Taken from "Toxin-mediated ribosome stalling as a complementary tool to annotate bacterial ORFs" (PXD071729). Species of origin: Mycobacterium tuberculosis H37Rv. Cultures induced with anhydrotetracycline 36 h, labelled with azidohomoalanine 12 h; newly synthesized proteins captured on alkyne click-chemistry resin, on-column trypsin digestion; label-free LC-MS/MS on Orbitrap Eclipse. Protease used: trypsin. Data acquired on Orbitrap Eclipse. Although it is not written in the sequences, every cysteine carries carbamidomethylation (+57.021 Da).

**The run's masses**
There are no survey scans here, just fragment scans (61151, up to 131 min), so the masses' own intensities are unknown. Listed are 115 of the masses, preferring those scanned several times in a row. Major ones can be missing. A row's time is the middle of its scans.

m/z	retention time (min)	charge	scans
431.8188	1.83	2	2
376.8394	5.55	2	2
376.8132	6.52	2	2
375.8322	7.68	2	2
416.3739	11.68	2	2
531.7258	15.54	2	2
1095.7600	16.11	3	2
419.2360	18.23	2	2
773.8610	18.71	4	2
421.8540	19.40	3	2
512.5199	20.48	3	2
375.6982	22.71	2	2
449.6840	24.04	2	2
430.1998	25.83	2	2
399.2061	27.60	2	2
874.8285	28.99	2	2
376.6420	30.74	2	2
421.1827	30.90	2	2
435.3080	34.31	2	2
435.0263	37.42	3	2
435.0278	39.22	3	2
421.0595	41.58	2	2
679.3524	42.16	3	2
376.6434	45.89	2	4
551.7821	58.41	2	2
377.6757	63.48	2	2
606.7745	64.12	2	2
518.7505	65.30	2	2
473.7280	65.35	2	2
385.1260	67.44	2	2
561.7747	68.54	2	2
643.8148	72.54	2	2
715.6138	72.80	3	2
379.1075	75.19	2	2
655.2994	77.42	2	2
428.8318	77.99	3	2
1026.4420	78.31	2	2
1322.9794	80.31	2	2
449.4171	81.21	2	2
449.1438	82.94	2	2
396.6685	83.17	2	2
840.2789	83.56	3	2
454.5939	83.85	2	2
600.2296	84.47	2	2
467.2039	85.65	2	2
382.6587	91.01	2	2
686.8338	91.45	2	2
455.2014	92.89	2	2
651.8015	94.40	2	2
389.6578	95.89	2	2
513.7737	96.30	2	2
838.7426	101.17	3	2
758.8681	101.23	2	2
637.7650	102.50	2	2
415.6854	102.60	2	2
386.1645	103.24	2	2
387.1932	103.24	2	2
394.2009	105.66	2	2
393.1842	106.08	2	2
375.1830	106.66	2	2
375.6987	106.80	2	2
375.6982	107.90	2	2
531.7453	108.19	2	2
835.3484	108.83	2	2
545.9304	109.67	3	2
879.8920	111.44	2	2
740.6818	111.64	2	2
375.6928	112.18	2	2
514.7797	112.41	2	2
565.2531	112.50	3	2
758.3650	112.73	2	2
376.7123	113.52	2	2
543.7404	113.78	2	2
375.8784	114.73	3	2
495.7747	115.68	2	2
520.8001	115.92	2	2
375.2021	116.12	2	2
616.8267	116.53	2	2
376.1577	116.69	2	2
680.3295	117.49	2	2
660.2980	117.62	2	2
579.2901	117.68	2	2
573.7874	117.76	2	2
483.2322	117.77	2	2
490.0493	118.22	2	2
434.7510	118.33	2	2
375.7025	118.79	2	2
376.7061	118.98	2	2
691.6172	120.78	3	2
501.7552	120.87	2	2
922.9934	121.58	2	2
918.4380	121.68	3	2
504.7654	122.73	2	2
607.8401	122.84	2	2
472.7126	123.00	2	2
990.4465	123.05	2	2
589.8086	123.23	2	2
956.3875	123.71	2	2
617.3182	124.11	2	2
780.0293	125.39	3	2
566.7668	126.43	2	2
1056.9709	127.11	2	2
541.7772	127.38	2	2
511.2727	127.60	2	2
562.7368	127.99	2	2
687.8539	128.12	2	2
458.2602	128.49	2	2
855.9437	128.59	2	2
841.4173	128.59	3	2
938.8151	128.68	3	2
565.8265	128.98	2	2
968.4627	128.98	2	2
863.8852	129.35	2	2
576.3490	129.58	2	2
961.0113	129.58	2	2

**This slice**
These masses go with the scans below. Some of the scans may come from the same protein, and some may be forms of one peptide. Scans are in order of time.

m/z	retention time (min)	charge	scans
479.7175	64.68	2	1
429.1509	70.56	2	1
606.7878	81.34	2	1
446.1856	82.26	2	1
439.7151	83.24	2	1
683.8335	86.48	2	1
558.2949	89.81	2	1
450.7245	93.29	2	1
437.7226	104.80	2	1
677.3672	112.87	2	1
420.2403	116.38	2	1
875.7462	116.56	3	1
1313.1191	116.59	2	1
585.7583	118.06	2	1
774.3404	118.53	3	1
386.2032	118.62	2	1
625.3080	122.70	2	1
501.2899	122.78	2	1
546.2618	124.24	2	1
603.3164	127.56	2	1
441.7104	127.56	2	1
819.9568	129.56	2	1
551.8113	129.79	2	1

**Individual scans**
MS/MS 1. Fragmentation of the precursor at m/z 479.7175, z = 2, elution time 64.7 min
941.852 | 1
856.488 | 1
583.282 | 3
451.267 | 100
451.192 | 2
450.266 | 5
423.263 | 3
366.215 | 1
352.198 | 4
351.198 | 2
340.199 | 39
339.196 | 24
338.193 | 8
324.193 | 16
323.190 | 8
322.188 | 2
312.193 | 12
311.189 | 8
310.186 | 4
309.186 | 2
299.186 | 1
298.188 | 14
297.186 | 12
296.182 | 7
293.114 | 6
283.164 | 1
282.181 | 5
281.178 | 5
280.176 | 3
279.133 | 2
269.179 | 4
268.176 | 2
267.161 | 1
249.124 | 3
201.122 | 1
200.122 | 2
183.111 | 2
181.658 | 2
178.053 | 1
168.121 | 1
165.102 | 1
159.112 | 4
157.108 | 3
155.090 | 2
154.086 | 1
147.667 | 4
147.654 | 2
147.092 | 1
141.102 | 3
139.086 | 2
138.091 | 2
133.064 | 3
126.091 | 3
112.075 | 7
Matched peaks: no assignments
Proposed sequence: not identified

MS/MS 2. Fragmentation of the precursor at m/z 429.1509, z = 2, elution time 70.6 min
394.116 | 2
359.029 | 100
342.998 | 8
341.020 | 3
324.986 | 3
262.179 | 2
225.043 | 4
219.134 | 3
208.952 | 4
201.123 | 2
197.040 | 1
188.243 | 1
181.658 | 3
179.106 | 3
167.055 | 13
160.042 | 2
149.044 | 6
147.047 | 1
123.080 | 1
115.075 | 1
Matched peaks: no assignments
Proposed sequence: unassigned

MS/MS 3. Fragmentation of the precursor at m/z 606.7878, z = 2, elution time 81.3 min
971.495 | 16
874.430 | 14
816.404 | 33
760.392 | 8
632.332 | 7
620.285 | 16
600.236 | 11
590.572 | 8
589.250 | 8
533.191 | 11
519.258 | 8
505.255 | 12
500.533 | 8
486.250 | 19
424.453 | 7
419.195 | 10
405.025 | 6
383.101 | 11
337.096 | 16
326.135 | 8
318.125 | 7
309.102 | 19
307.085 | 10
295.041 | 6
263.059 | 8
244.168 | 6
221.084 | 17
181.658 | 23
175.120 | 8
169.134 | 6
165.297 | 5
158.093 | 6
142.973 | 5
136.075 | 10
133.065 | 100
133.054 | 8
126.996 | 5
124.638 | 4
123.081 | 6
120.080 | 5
Matched peaks: 175.120 -> y1 +R; 505.255 -> y4 +GCI; 620.285 -> y5 +D; 816.404 -> y7 +PV; 326.135 -> b3 +(pyro)-QDV; 158.093 -> y1-NH3
Proposed sequence: (pyro)-QDVAPVDGCIR (prob. 99%)
From: Probable conserved membrane protein (Rv0347, O06298)

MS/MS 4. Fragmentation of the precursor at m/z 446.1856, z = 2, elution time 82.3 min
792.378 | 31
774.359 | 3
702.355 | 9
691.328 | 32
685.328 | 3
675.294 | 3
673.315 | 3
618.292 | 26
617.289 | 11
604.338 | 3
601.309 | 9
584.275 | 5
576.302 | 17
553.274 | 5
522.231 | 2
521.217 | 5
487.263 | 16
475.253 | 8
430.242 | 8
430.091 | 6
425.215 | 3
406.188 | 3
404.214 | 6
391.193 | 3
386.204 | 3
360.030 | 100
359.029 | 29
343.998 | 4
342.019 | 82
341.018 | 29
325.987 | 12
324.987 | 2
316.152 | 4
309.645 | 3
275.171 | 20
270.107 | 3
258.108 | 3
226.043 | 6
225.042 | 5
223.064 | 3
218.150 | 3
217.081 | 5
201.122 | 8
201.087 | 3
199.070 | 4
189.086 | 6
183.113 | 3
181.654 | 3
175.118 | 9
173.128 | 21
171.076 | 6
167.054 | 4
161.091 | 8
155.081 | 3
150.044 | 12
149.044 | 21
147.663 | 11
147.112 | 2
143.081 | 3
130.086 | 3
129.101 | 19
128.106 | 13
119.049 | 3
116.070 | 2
Matched peaks: 175.118 -> y1 +R; 406.188 -> y3 +CA; 521.217 -> y4 +D; 675.294 -> y6 +GP; 217.081 -> b2 +ES; 199.070 -> b2-H2O; 189.086 -> a2
Proposed sequence: ESGPDCAR (prob. 90%)
From: Nonaprenyl diphosphate synthase (grcC1, O06428)
Likely co-fragmented peptide: VTDTAEGAK, charge 2, m/z 446.22; its peaks: 147.112 -> y1; 201.122 -> b2; 218.150 -> y2; 275.171 -> y3; 316.152 -> b3; 404.214 -> y4; 475.253 -> y5; 576.302 -> y6; 691.328 -> y7; 792.378 -> y8

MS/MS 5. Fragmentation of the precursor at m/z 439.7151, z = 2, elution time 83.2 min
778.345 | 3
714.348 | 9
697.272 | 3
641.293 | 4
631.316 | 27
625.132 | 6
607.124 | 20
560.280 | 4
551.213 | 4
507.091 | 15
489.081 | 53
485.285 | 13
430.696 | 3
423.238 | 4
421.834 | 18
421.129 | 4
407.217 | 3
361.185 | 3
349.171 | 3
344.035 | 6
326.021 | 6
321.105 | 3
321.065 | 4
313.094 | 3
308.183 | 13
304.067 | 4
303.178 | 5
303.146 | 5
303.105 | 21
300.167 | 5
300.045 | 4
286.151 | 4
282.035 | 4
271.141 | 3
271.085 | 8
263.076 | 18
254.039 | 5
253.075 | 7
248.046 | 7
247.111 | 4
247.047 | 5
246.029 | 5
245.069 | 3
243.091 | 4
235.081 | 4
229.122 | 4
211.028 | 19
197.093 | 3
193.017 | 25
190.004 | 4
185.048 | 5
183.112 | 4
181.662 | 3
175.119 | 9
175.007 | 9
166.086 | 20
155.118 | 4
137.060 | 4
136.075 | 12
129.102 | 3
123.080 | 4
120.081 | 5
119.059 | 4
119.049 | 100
Matched peaks: 175.119 -> y1 +R; 303.178 -> y2 +Q; 560.280 -> y4 +QE; 631.316 -> y5 +A; 778.345 -> y6 +M(ox); 247.111 -> b2 +VM(ox); 286.151 -> y2-NH3; 714.348 -> y6-CH4SO; 183.112 -> b2-CH4SO; 407.217 -> precursor-CH4SO 2+; 430.696 -> precursor-NH3 2+
Proposed sequence: VM(ox)AQEQR isolated at M+1 (prob. 80%) / anything else (prob. 20%)
From: Conserved protein (Rv1875, O07754), if the peptide is right

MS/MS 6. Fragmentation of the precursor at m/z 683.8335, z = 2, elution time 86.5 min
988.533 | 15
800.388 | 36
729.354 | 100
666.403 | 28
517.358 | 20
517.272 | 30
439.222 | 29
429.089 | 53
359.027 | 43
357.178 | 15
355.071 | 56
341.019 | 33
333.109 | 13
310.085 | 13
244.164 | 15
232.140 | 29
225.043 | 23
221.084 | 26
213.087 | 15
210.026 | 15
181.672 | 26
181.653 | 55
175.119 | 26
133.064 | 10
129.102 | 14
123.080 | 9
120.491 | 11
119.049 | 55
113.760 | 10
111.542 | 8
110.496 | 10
Matched peaks: 175.119 -> y1 +R; 232.140 -> y2 +G; 517.272 -> y5 +AVD; 729.354 -> y7 +PD; 800.388 -> y8 +A; 439.222 -> b4; 357.178 -> int LDQ
Proposed sequence: (pyro)-QVLDQAPDAVDGR (prob. 99%)
From: Glutamyl-tRNA(Gln) amidotransferase subunit C (gatC, P9WN59)

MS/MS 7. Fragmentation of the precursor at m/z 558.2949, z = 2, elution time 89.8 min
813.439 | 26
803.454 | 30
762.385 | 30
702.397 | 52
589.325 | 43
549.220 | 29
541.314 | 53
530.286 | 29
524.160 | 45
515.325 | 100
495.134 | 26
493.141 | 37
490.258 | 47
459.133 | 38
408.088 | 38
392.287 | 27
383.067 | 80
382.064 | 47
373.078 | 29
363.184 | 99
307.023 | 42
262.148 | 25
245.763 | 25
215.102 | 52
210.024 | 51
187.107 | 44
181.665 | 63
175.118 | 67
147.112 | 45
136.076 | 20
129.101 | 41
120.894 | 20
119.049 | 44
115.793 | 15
Matched peaks: no assignments
Proposed sequence: no peptide assigned

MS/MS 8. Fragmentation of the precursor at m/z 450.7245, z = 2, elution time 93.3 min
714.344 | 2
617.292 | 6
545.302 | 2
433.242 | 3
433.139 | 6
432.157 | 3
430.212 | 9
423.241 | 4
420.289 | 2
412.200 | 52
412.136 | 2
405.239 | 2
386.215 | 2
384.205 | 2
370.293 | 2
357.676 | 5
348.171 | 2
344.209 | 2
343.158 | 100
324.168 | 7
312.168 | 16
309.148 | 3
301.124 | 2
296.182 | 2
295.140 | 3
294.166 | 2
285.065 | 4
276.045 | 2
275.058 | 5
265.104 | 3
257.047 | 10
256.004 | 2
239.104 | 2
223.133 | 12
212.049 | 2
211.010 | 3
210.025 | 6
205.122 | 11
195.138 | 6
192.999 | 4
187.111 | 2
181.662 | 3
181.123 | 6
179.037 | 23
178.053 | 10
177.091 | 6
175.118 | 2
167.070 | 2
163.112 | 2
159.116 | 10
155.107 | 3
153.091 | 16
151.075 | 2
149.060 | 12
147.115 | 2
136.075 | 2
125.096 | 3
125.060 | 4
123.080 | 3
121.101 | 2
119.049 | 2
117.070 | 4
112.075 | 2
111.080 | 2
Matched peaks: 175.118 -> y1 +R; 617.292 -> y5; 309.148 -> y5 2+; 714.344 -> y6 +P; 357.676 -> y6 2+; 187.111 -> b2 +VS
Proposed sequence: VSPPEESR (prob. 75%) / anything else (prob. 25%)
From: ESX-1 secretion system protein EccE1 (eccE1, P9WJE9), if the peptide is right

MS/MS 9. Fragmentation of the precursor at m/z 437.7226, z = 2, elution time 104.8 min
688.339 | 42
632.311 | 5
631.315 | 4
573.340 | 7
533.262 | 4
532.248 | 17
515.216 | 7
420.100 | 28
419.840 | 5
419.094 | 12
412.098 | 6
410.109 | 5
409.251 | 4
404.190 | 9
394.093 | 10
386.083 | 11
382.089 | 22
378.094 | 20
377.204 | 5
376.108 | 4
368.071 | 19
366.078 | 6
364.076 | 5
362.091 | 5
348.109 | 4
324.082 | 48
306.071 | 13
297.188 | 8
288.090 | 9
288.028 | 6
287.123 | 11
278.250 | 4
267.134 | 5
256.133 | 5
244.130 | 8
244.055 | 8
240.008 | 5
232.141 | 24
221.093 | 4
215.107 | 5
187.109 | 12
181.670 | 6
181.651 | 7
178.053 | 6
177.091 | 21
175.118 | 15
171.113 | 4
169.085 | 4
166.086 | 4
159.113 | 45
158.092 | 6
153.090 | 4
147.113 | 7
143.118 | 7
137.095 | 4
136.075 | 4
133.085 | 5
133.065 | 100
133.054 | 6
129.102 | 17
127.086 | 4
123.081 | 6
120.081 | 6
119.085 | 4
Matched peaks: 175.118 -> y1 +R; 232.141 -> y2 +G; 404.190 -> y4 +GD; 532.248 -> y5 +Q; 631.315 -> y6 +V; 688.339 -> y7 +G; 187.109 -> b2 +SV; 244.130 -> b3 +G; 158.092 -> y1-NH3; 159.113 -> a2
Proposed sequence: SVGVQGDGR (prob. 99%)
From: GMP synthase [glutamine-hydrolyzing] (guaA, P9WMS7)

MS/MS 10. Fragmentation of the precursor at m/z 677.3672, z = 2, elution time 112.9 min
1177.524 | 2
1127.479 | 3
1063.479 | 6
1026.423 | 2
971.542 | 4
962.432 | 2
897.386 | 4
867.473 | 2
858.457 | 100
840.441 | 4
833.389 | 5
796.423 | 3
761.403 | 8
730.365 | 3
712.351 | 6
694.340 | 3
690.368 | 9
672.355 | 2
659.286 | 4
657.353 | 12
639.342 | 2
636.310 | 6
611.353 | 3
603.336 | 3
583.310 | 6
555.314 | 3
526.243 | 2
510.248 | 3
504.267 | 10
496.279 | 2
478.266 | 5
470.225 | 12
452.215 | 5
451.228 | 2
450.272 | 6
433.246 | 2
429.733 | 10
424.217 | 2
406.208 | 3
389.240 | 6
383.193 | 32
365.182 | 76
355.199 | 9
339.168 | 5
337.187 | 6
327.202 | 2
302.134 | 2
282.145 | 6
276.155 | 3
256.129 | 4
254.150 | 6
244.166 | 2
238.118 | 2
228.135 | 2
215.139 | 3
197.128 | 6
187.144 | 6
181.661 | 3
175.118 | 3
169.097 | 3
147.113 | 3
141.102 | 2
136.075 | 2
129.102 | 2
Matched peaks: 147.113 -> y1 +K; 276.155 -> y2 +E; 389.240 -> y3 +L; 504.267 -> y4 +D; 603.336 -> y5 +V; 690.368 -> y6 +S; 761.403 -> y7 +A; 858.457 -> y8 +P; 429.733 -> y8 2+; 971.542 -> y9 +L; 282.145 -> b3 +(pyro)-QGL; 383.193 -> b4 +T; 496.279 -> b5 +L; 129.102 -> y1-H2O; 672.355 -> y6-H2O; 840.441 -> y8-H2O; 365.182 -> b4-H2O; 478.266 -> b5-H2O; 254.150 -> a3; 355.199 -> a4; 141.102 -> int PA-CO; 169.097 -> int PA; 187.144 -> int LT-CO; 197.128 -> int LT-H2O; 215.139 -> int LT; 238.118 -> int PAS-H2O; 256.129 -> int PAS; 302.134 -> int SVD; 470.225 -> int PASVD; 583.310 -> int PASVDL
Proposed sequence: (pyro)-QGLTLPASVDLEK (prob. 99%)
From: Uncharacterized protein Rv0814c (sseC2, P0CG95)
Likely co-fragmented peptide: INTENM(ox)GQFER, charge 2, m/z 677.81; its peaks: 175.118 -> y1; 228.135 -> b2; 451.228 -> y3; 636.310 -> y5; 897.386 -> y7; 1127.479 -> y9

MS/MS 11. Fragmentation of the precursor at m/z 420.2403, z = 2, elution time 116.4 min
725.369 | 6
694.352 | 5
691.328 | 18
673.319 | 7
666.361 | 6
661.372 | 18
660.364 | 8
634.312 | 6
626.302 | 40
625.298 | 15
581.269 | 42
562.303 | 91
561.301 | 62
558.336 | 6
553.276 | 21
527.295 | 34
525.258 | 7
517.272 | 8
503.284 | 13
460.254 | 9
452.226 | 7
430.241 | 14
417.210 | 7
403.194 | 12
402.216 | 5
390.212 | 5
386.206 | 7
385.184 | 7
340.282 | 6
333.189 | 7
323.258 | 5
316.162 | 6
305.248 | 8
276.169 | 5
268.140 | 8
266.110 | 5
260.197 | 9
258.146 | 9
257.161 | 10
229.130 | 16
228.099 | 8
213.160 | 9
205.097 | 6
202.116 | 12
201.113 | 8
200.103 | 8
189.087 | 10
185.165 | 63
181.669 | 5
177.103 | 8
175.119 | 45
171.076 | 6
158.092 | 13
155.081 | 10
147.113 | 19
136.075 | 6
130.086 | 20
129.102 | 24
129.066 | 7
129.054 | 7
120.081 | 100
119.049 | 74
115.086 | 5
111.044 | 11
Matched peaks: 175.119 -> y1 +R; 276.169 -> y2 +T; 333.189 -> y3 +G; 430.241 -> y4 +P; 527.295 -> y5 +P; 129.066 -> b2 +AG; 200.103 -> b3 +A; 158.092 -> y1-NH3; 316.162 -> y3-NH3
Proposed sequence: AGALPPGTR (prob. 90%)
From: HTH-type transcriptional regulator Rv1152 (Rv1152, O06550)

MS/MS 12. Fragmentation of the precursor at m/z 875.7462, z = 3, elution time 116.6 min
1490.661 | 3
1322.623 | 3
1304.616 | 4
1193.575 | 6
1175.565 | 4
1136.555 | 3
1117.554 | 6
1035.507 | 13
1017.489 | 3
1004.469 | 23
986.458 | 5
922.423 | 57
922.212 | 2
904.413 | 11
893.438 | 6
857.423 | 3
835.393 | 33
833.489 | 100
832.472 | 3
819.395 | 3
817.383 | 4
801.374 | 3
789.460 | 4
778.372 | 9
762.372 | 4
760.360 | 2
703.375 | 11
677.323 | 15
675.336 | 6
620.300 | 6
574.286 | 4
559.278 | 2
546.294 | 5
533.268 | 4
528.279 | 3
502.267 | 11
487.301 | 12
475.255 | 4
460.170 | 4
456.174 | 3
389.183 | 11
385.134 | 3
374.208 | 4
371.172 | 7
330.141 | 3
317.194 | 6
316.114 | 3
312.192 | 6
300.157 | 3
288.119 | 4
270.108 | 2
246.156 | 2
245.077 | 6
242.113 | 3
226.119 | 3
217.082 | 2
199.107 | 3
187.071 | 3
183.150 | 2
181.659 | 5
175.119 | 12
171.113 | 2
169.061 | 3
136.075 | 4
Matched peaks: 175.119 -> y1 +R; 246.156 -> y2 +A; 317.194 -> y3 +A; 533.268 -> y5 +SE; 620.300 -> y6 +S; 677.323 -> y7 +G; 778.372 -> y8 +T; 835.393 -> y9 +G; 922.423 -> y10 +S; 1035.507 -> y11 +I; 1136.555 -> y12 +T; 1193.575 -> y13 +G; 1322.623 -> y14 +E; 199.107 -> b2 +TP; 312.192 -> b3 +L; 475.255 -> b4 +Y; 546.294 -> b5 +A; 675.336 -> b6 +E; 762.372 -> b7 +S; 819.395 -> b8 +G; 1004.469 -> b10 +GQ; 1117.554 -> b11 +I; 760.360 -> y8-H2O; 817.383 -> y9-H2O; 904.413 -> y10-H2O; 1017.489 -> y11-H2O; 1175.565 -> y13-H2O; 1304.616 -> y14-H2O; 1490.661 -> y16-H2O; 528.279 -> b5-H2O; 801.374 -> b8-H2O; 986.458 -> b10-H2O; 171.113 -> a2; 187.071 -> int AD; 217.082 -> int ES; 245.077 -> int DE; 270.108 -> int AES-H2O; 288.119 -> int AES; 300.157 -> int IAD; 316.114 -> int ADE; 330.141 -> int SGGQ; 374.208 -> int PLY; 574.286 -> int PLYAE; 136.075 -> Imm-Y
Proposed sequence: TPLYAESGGQIADEGTISGTGSSEAAR (prob. 99%)
From: Alanine--tRNA ligase (alaS, P9WFW7)

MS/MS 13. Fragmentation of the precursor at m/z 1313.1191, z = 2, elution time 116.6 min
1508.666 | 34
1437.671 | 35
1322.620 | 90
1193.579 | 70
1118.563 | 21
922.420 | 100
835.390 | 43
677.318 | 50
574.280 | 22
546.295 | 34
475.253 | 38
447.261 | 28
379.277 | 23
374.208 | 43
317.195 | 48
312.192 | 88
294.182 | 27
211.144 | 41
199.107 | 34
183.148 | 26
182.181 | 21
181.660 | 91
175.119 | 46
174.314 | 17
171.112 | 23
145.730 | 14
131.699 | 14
Same neutral mass as scan 12, at another charge and at about the same time. Shared peaks include that scan's b5, y1, y3, y7, y9, y10, y13 and y14.
Matched peaks: 175.119 -> y1 +R; 317.195 -> y3 +AA; 677.318 -> y7; 835.390 -> y9 +GT; 922.420 -> y10 +S; 1193.579 -> y13 +GTI; 1322.620 -> y14 +E; 1437.671 -> y15 +D; 1508.666 -> y16 +A; 199.107 -> b2 +TP; 312.192 -> b3 +L; 475.253 -> b4 +Y; 546.295 -> b5 +A; 1118.563 -> y12-H2O; 294.182 -> b3-H2O; 171.112 -> a2; 447.261 -> a4; 183.148 -> int PL-CO; 211.144 -> int PL; 374.208 -> int PLY
Proposed sequence: TPLYAESGGQIADEGTISGTGSSEAAR (prob. 99%)
From: Alanine--tRNA ligase (alaS, P9WFW7)

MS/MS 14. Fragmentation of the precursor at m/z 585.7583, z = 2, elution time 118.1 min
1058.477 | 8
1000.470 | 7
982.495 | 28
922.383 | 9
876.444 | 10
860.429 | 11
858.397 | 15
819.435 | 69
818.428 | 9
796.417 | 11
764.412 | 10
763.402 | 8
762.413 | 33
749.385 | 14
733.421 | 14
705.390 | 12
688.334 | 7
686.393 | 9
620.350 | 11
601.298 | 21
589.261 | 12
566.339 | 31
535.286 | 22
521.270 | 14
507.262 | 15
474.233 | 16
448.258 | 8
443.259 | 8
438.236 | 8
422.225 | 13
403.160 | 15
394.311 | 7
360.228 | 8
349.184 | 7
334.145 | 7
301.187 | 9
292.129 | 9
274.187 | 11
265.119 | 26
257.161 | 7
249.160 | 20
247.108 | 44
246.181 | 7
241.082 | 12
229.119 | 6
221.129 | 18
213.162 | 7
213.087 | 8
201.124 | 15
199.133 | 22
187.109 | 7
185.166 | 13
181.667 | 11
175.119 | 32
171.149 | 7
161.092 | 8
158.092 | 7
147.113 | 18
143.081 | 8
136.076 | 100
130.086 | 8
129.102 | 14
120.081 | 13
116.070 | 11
Matched peaks: 175.119 -> y1 +R; 474.233 -> y4 +SPD; 589.261 -> y5 +D; 688.334 -> y6 +V; 922.383 -> y8 +SM(ox); 158.092 -> y1-NH3; 858.397 -> y8-CH4SO; 221.129 -> a2; 120.081 -> Imm-F
Proposed sequence: TFSM(ox)VDSPDR (prob. 90%)
From: Probable oxidoreductase (Rv0077c, O53622)

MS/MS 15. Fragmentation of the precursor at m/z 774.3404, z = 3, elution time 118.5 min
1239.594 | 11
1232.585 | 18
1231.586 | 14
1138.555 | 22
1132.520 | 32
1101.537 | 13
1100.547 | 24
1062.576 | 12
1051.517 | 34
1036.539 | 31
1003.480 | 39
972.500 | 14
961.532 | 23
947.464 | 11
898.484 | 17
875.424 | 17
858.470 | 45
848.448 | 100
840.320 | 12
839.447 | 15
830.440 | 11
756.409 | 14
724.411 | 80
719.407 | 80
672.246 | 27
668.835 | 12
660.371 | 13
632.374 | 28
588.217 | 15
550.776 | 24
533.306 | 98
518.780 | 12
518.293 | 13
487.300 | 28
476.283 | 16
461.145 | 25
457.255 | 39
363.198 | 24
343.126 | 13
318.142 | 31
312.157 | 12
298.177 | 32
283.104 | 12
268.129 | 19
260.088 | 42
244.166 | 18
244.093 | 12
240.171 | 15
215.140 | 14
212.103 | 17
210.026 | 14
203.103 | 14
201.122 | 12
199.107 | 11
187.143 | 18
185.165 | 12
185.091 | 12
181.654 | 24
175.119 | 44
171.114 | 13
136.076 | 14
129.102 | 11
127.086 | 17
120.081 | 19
Matched peaks: 175.119 -> y1 +R; 363.198 -> y3 +ST; 476.283 -> y4 +L; 533.306 -> y5 +G; 632.374 -> y6 +V; 719.407 -> y7 +S; 848.448 -> y8 +E; 961.532 -> y9 +L; 1062.576 -> y10 +T; 461.145 -> b4; 672.246 -> b6 +PN; 830.440 -> y8-H2O; 283.104 -> b3-H2O; 260.088 -> int GSD
Proposed sequence: ADNCPNPACGSDTLESVGLSTR (prob. 99%)
From: Conserved protein (Rv1628c, O06145)
Likely co-fragmented peptide: LVPTSPDDPAVPANR, charge 2, m/z 774.90; its peaks: 457.255 -> y4; 724.411 -> y7; 1051.517 -> y10; 1138.555 -> y11; 1239.594 -> y12

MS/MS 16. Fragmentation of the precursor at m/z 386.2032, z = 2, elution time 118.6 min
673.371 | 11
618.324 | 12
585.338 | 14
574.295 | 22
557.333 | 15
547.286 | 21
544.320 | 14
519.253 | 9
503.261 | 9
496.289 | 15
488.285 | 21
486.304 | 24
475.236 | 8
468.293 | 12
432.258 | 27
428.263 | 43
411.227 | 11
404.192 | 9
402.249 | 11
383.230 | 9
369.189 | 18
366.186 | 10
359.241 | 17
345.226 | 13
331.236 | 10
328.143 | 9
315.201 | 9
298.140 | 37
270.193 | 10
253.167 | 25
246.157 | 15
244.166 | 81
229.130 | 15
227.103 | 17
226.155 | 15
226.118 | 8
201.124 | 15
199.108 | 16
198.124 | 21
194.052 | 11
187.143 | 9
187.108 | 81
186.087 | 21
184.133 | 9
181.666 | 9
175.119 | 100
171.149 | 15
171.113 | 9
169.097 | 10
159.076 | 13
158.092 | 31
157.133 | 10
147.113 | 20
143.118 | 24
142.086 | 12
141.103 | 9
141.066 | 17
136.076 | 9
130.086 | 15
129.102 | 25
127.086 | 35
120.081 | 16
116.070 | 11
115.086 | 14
Matched peaks: 175.119 -> y1 +R; 246.157 -> y2 +A; 359.241 -> y3 +L; 488.285 -> y4 +E; 585.338 -> y5 +P; 158.092 -> y1-NH3; 229.130 -> y2-NH3; 159.076 -> a2
Proposed sequence: GEPELAR (prob. 90%)
From: Putative HTH-type transcriptional regulator Rv0890c (Rv0890c, P9WMG1) (or a close relative)

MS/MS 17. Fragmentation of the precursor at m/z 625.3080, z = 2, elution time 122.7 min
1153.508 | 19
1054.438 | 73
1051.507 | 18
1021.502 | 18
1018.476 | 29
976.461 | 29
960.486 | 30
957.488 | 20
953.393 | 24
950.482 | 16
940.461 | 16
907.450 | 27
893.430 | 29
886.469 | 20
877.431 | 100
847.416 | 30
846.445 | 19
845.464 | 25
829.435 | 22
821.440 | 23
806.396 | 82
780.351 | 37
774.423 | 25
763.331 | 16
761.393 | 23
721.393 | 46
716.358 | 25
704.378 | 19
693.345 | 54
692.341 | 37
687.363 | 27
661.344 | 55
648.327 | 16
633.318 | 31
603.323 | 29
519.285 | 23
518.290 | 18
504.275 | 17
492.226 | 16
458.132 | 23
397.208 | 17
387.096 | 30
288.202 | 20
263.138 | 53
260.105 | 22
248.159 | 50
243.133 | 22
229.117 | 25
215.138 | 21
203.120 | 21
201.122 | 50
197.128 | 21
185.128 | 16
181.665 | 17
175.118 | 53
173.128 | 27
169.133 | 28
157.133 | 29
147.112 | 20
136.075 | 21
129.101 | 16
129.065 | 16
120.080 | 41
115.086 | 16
Matched peaks: 175.118 -> y1 +R; 288.202 -> y2 +L; 518.290 -> y4 +TE; 633.318 -> y5 +D; 780.351 -> y6 +M(ox); 893.430 -> y7 +L; 1021.502 -> y8 +Q; 229.117 -> b2 +VE; 716.358 -> y6-CH4SO; 763.331 -> y6-NH3; 829.435 -> y7-CH4SO; 201.122 -> a2
Proposed sequence: VEQLM(ox)DTELR (prob. 99%)
From: Nonaprenyl diphosphate synthase (grcC1, O06428)

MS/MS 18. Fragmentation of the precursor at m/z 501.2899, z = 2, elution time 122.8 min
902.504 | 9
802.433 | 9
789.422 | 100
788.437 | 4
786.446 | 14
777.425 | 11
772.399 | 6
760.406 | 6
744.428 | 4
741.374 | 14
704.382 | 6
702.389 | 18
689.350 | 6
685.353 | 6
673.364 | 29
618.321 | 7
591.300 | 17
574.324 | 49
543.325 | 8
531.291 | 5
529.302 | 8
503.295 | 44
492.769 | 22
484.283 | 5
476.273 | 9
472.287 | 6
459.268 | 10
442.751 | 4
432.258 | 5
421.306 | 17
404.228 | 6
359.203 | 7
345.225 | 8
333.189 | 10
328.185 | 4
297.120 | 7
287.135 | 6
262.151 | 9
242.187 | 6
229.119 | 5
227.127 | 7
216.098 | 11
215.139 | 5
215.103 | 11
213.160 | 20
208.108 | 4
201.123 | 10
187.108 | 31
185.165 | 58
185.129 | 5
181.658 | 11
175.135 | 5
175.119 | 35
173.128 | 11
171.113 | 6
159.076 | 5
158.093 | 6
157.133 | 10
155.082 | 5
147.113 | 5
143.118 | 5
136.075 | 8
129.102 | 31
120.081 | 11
Matched peaks: 175.119 -> y1 +R; 262.151 -> y2 +S; 333.189 -> y3 +A; 503.295 -> y5 +GI; 702.389 -> y7 +QA; 789.422 -> y8 +S; 902.504 -> y9 +L; 213.160 -> b2 +VL; 158.093 -> y1-NH3; 772.399 -> y8-NH3; 442.751 -> y9-H2O 2+; 185.165 -> a2; 143.118 -> int GI-CO; 157.133 -> int IA-CO; 159.076 -> int AS; 171.113 -> int GI; 173.128 -> int LS-CO; 185.129 -> int IA; 201.123 -> int LS; 216.098 -> int SQ; 287.135 -> int SQA
Proposed sequence: VLSQAGIASR (prob. 99%)
From: Uncharacterized RNA pseudouridine synthase Rv1711 (Rv1711, P9WHQ1)

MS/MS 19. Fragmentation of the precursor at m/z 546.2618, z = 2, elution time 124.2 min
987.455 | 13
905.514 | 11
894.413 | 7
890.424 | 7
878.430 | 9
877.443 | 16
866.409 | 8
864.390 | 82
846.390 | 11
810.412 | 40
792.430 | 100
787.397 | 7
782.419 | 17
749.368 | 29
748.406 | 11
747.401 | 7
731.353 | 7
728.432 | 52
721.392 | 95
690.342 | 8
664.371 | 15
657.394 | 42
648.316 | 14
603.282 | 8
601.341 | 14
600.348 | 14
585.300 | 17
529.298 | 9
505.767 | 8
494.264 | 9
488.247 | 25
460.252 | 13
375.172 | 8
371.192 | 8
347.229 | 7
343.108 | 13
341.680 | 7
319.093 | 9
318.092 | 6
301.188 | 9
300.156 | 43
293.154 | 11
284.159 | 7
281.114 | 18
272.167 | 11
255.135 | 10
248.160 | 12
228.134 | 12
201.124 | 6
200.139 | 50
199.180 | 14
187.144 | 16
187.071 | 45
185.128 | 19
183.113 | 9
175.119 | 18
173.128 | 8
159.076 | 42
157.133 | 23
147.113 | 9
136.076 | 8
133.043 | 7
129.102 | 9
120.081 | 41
Matched peaks: 175.119 -> y1 +R; 460.252 -> y4 +GVE; 648.316 -> y6 +GM; 749.368 -> y7 +T; 864.390 -> y8 +D; 228.134 -> b2 +NI; 731.353 -> y7-H2O; 846.390 -> y8-H2O; 200.139 -> a2
Proposed sequence: NIDTGMGVER (prob. 99%)
From: Alanine--tRNA ligase (alaS, P9WFW7)
Likely co-fragmented peptide: DALAGGLM(ox)VTK, charge 2, m/z 546.29; its peaks: 147.113 -> y1; 187.071 -> b2; 248.160 -> y2; 300.156 -> b3; 347.229 -> y3; 371.192 -> b4; 494.264 -> y4; 664.371 -> y6; 721.392 -> y7; 792.430 -> y8; 905.514 -> y9

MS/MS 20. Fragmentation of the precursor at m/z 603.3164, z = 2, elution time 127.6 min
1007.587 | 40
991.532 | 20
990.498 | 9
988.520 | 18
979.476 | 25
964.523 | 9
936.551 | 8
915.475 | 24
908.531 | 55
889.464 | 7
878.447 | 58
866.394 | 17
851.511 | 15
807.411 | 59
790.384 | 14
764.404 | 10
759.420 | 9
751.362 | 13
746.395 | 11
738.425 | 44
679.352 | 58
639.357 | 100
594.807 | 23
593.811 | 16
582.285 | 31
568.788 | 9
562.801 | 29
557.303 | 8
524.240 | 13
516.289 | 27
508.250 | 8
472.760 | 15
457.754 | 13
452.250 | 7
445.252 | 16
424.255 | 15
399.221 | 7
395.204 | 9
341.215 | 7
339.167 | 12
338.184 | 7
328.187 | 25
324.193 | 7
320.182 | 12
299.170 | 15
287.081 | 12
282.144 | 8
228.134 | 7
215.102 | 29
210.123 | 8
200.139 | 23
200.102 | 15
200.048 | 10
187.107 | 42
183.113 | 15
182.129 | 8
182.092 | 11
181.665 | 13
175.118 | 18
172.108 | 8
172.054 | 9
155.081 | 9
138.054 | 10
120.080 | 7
Matched peaks: 175.118 -> y1 +R; 445.252 -> y4 +AQA; 516.289 -> y5 +A; 679.352 -> y6 +Y; 807.411 -> y7 +Q; 878.447 -> y8 +A; 991.532 -> y9 +L; 215.102 -> b2 +DV; 328.187 -> b3 +L; 399.221 -> b4 +A; 790.384 -> y7-NH3; 187.107 -> a2; 594.807 -> precursor-NH3 2+
Proposed sequence: DVLAQYAAQAR (prob. 99%)
From: Nonaprenyl diphosphate synthase (grcC1, O06428)
Likely co-fragmented peptide: QAVGIVPPNGVR, charge 2, m/z 603.85; its peaks: 200.102 -> b2; 299.170 -> b3; 639.357 -> y6; 738.425 -> y7; 851.511 -> y8; 908.531 -> y9

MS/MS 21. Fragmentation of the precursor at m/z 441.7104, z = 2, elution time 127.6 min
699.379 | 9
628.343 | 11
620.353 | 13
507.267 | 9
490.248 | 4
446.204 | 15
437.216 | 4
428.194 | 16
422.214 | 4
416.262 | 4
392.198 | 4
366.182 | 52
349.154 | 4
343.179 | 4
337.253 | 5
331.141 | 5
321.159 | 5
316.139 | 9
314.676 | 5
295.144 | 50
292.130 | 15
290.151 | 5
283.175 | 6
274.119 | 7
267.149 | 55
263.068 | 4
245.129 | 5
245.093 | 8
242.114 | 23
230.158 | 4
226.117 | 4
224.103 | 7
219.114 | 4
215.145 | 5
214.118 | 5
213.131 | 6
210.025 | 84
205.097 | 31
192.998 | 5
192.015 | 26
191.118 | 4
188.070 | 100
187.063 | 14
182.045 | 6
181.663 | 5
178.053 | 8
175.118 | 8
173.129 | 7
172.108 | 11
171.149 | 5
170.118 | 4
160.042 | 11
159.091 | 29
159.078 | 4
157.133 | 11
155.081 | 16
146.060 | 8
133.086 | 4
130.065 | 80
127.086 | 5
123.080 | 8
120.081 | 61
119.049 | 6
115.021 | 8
Matched peaks: 205.097 -> y1 +W; 292.130 -> y2 +S; 349.154 -> y3 +G; 446.204 -> y4 +P; 295.144 -> b2 +FF; 366.182 -> b3 +A; 437.216 -> b4 +A; 274.119 -> y2-H2O; 331.141 -> y3-H2O; 428.194 -> y4-H2O; 267.149 -> a2; 224.103 -> int PGS-H2O; 226.117 -> int APG; 242.114 -> int PGS; 290.151 -> int FAA; 120.081 -> Imm-F; 159.091 -> Imm-W
Proposed sequence: FFAAPGSW (prob. 99%)
From: Uncharacterized protein Rv0814c (sseC2, P0CG95)

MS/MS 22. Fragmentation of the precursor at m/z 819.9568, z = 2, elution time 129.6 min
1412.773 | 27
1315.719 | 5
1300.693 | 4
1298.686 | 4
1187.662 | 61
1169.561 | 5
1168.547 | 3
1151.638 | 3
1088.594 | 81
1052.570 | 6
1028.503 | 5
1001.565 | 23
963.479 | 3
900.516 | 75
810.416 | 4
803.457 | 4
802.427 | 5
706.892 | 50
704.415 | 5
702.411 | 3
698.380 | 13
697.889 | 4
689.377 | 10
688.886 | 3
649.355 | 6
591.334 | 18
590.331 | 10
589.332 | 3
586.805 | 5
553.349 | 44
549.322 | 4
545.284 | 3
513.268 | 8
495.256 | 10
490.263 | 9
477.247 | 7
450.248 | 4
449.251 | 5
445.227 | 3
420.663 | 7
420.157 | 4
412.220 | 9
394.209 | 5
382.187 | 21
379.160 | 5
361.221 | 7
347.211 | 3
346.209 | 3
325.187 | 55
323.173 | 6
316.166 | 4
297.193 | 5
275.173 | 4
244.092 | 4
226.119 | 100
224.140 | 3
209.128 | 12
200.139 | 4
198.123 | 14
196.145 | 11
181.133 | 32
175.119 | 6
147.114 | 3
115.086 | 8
Matched peaks: no assignments
Proposed sequence: none found

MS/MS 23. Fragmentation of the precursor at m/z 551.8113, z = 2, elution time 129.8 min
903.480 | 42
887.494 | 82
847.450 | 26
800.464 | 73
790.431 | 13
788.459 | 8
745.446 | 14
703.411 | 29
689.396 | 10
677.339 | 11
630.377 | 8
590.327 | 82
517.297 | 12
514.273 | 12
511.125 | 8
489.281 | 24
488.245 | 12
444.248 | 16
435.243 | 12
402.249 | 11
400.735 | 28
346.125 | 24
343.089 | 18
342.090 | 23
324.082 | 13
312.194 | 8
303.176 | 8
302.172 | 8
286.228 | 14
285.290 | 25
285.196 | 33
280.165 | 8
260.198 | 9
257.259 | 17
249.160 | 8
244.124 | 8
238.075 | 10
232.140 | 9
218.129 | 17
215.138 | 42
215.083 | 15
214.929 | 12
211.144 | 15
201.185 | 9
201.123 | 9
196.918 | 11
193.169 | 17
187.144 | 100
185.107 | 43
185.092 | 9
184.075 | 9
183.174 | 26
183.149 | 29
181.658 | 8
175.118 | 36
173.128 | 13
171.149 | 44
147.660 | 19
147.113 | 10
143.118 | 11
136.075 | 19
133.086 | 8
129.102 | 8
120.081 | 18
Matched peaks: 147.113 -> y1 +K; 260.198 -> y2 +L; 517.297 -> y5 +AAD; 630.377 -> y6 +L; 788.459 -> y8 +GT; 903.480 -> y9 +D; 129.102 -> y1-H2O; 171.149 -> a2
Proposed sequence: VVDGTLAADLK isolated at M+1 (prob. 80%) / anything else (prob. 20%)
From: Conserved protein (Rv1628c, O06145), if the peptide is right

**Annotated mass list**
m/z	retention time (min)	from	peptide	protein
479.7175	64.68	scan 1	unlabelled	-
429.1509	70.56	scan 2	unlabelled	-
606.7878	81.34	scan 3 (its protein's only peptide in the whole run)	(pyro)-QDVAPVDGCIR	Probable conserved membrane protein (O06298) (rests on one peptide)
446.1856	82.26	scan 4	ESGPDCAR	grcC1
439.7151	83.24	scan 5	VM(ox)AQEQR isolated at M+1 (uncertain)	Conserved protein (O07754), if the peptide is right
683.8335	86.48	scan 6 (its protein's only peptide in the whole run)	(pyro)-QVLDQAPDAVDGR	gatC (rests on one peptide)
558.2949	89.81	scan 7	unlabelled	-
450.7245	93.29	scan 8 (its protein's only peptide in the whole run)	VSPPEESR (uncertain)	eccE1, if the peptide is right (rests on one peptide)
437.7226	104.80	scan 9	SVGVQGDGR	guaA
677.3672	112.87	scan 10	(pyro)-QGLTLPASVDLEK	sseC2
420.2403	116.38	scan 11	AGALPPGTR	Rv1152
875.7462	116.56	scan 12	TPLYAESGGQIADEGTISGTGSSEAAR	alaS
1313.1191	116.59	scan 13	TPLYAESGGQIADEGTISGTGSSEAAR	alaS
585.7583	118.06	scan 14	TFSM(ox)VDSPDR	Probable oxidoreductase (O53622)
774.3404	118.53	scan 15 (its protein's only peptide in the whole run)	ADNCPNPACGSDTLESVGLSTR	Conserved protein (O06145) (rests on one peptide)
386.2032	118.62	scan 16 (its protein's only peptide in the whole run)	GEPELAR	Rv0890c (or a close relative) (rests on one peptide)
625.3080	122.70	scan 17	VEQLM(ox)DTELR	grcC1
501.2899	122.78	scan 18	VLSQAGIASR	Rv1711
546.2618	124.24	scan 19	NIDTGMGVER	alaS
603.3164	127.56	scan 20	DVLAQYAAQAR	grcC1
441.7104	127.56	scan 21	FFAAPGSW	sseC2
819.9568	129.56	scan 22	unlabelled	-
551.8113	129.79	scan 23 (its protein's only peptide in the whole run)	VVDGTLAADLK isolated at M+1 (uncertain)	Conserved protein (O06145), if the peptide is right (rests on one peptide)

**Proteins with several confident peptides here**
- Scans 4, 17 and 20: 3 peptides of Nonaprenyl diphosphate synthase (grcC1, O06428). These scans cover residues 29-38, 258-265 and 298-308 of its 335 residues.
- Scans 10 and 21: 2 peptides of Uncharacterized protein Rv0814c (sseC2, P0CG95). These scans cover residues 7-19 and 63-70 of its 100 residues.
- Scans 12, 13 and 19: 2 peptides of Alanine--tRNA ligase (alaS, P9WFW7). These scans cover residues 227-236 and 511-537 of its 904 residues.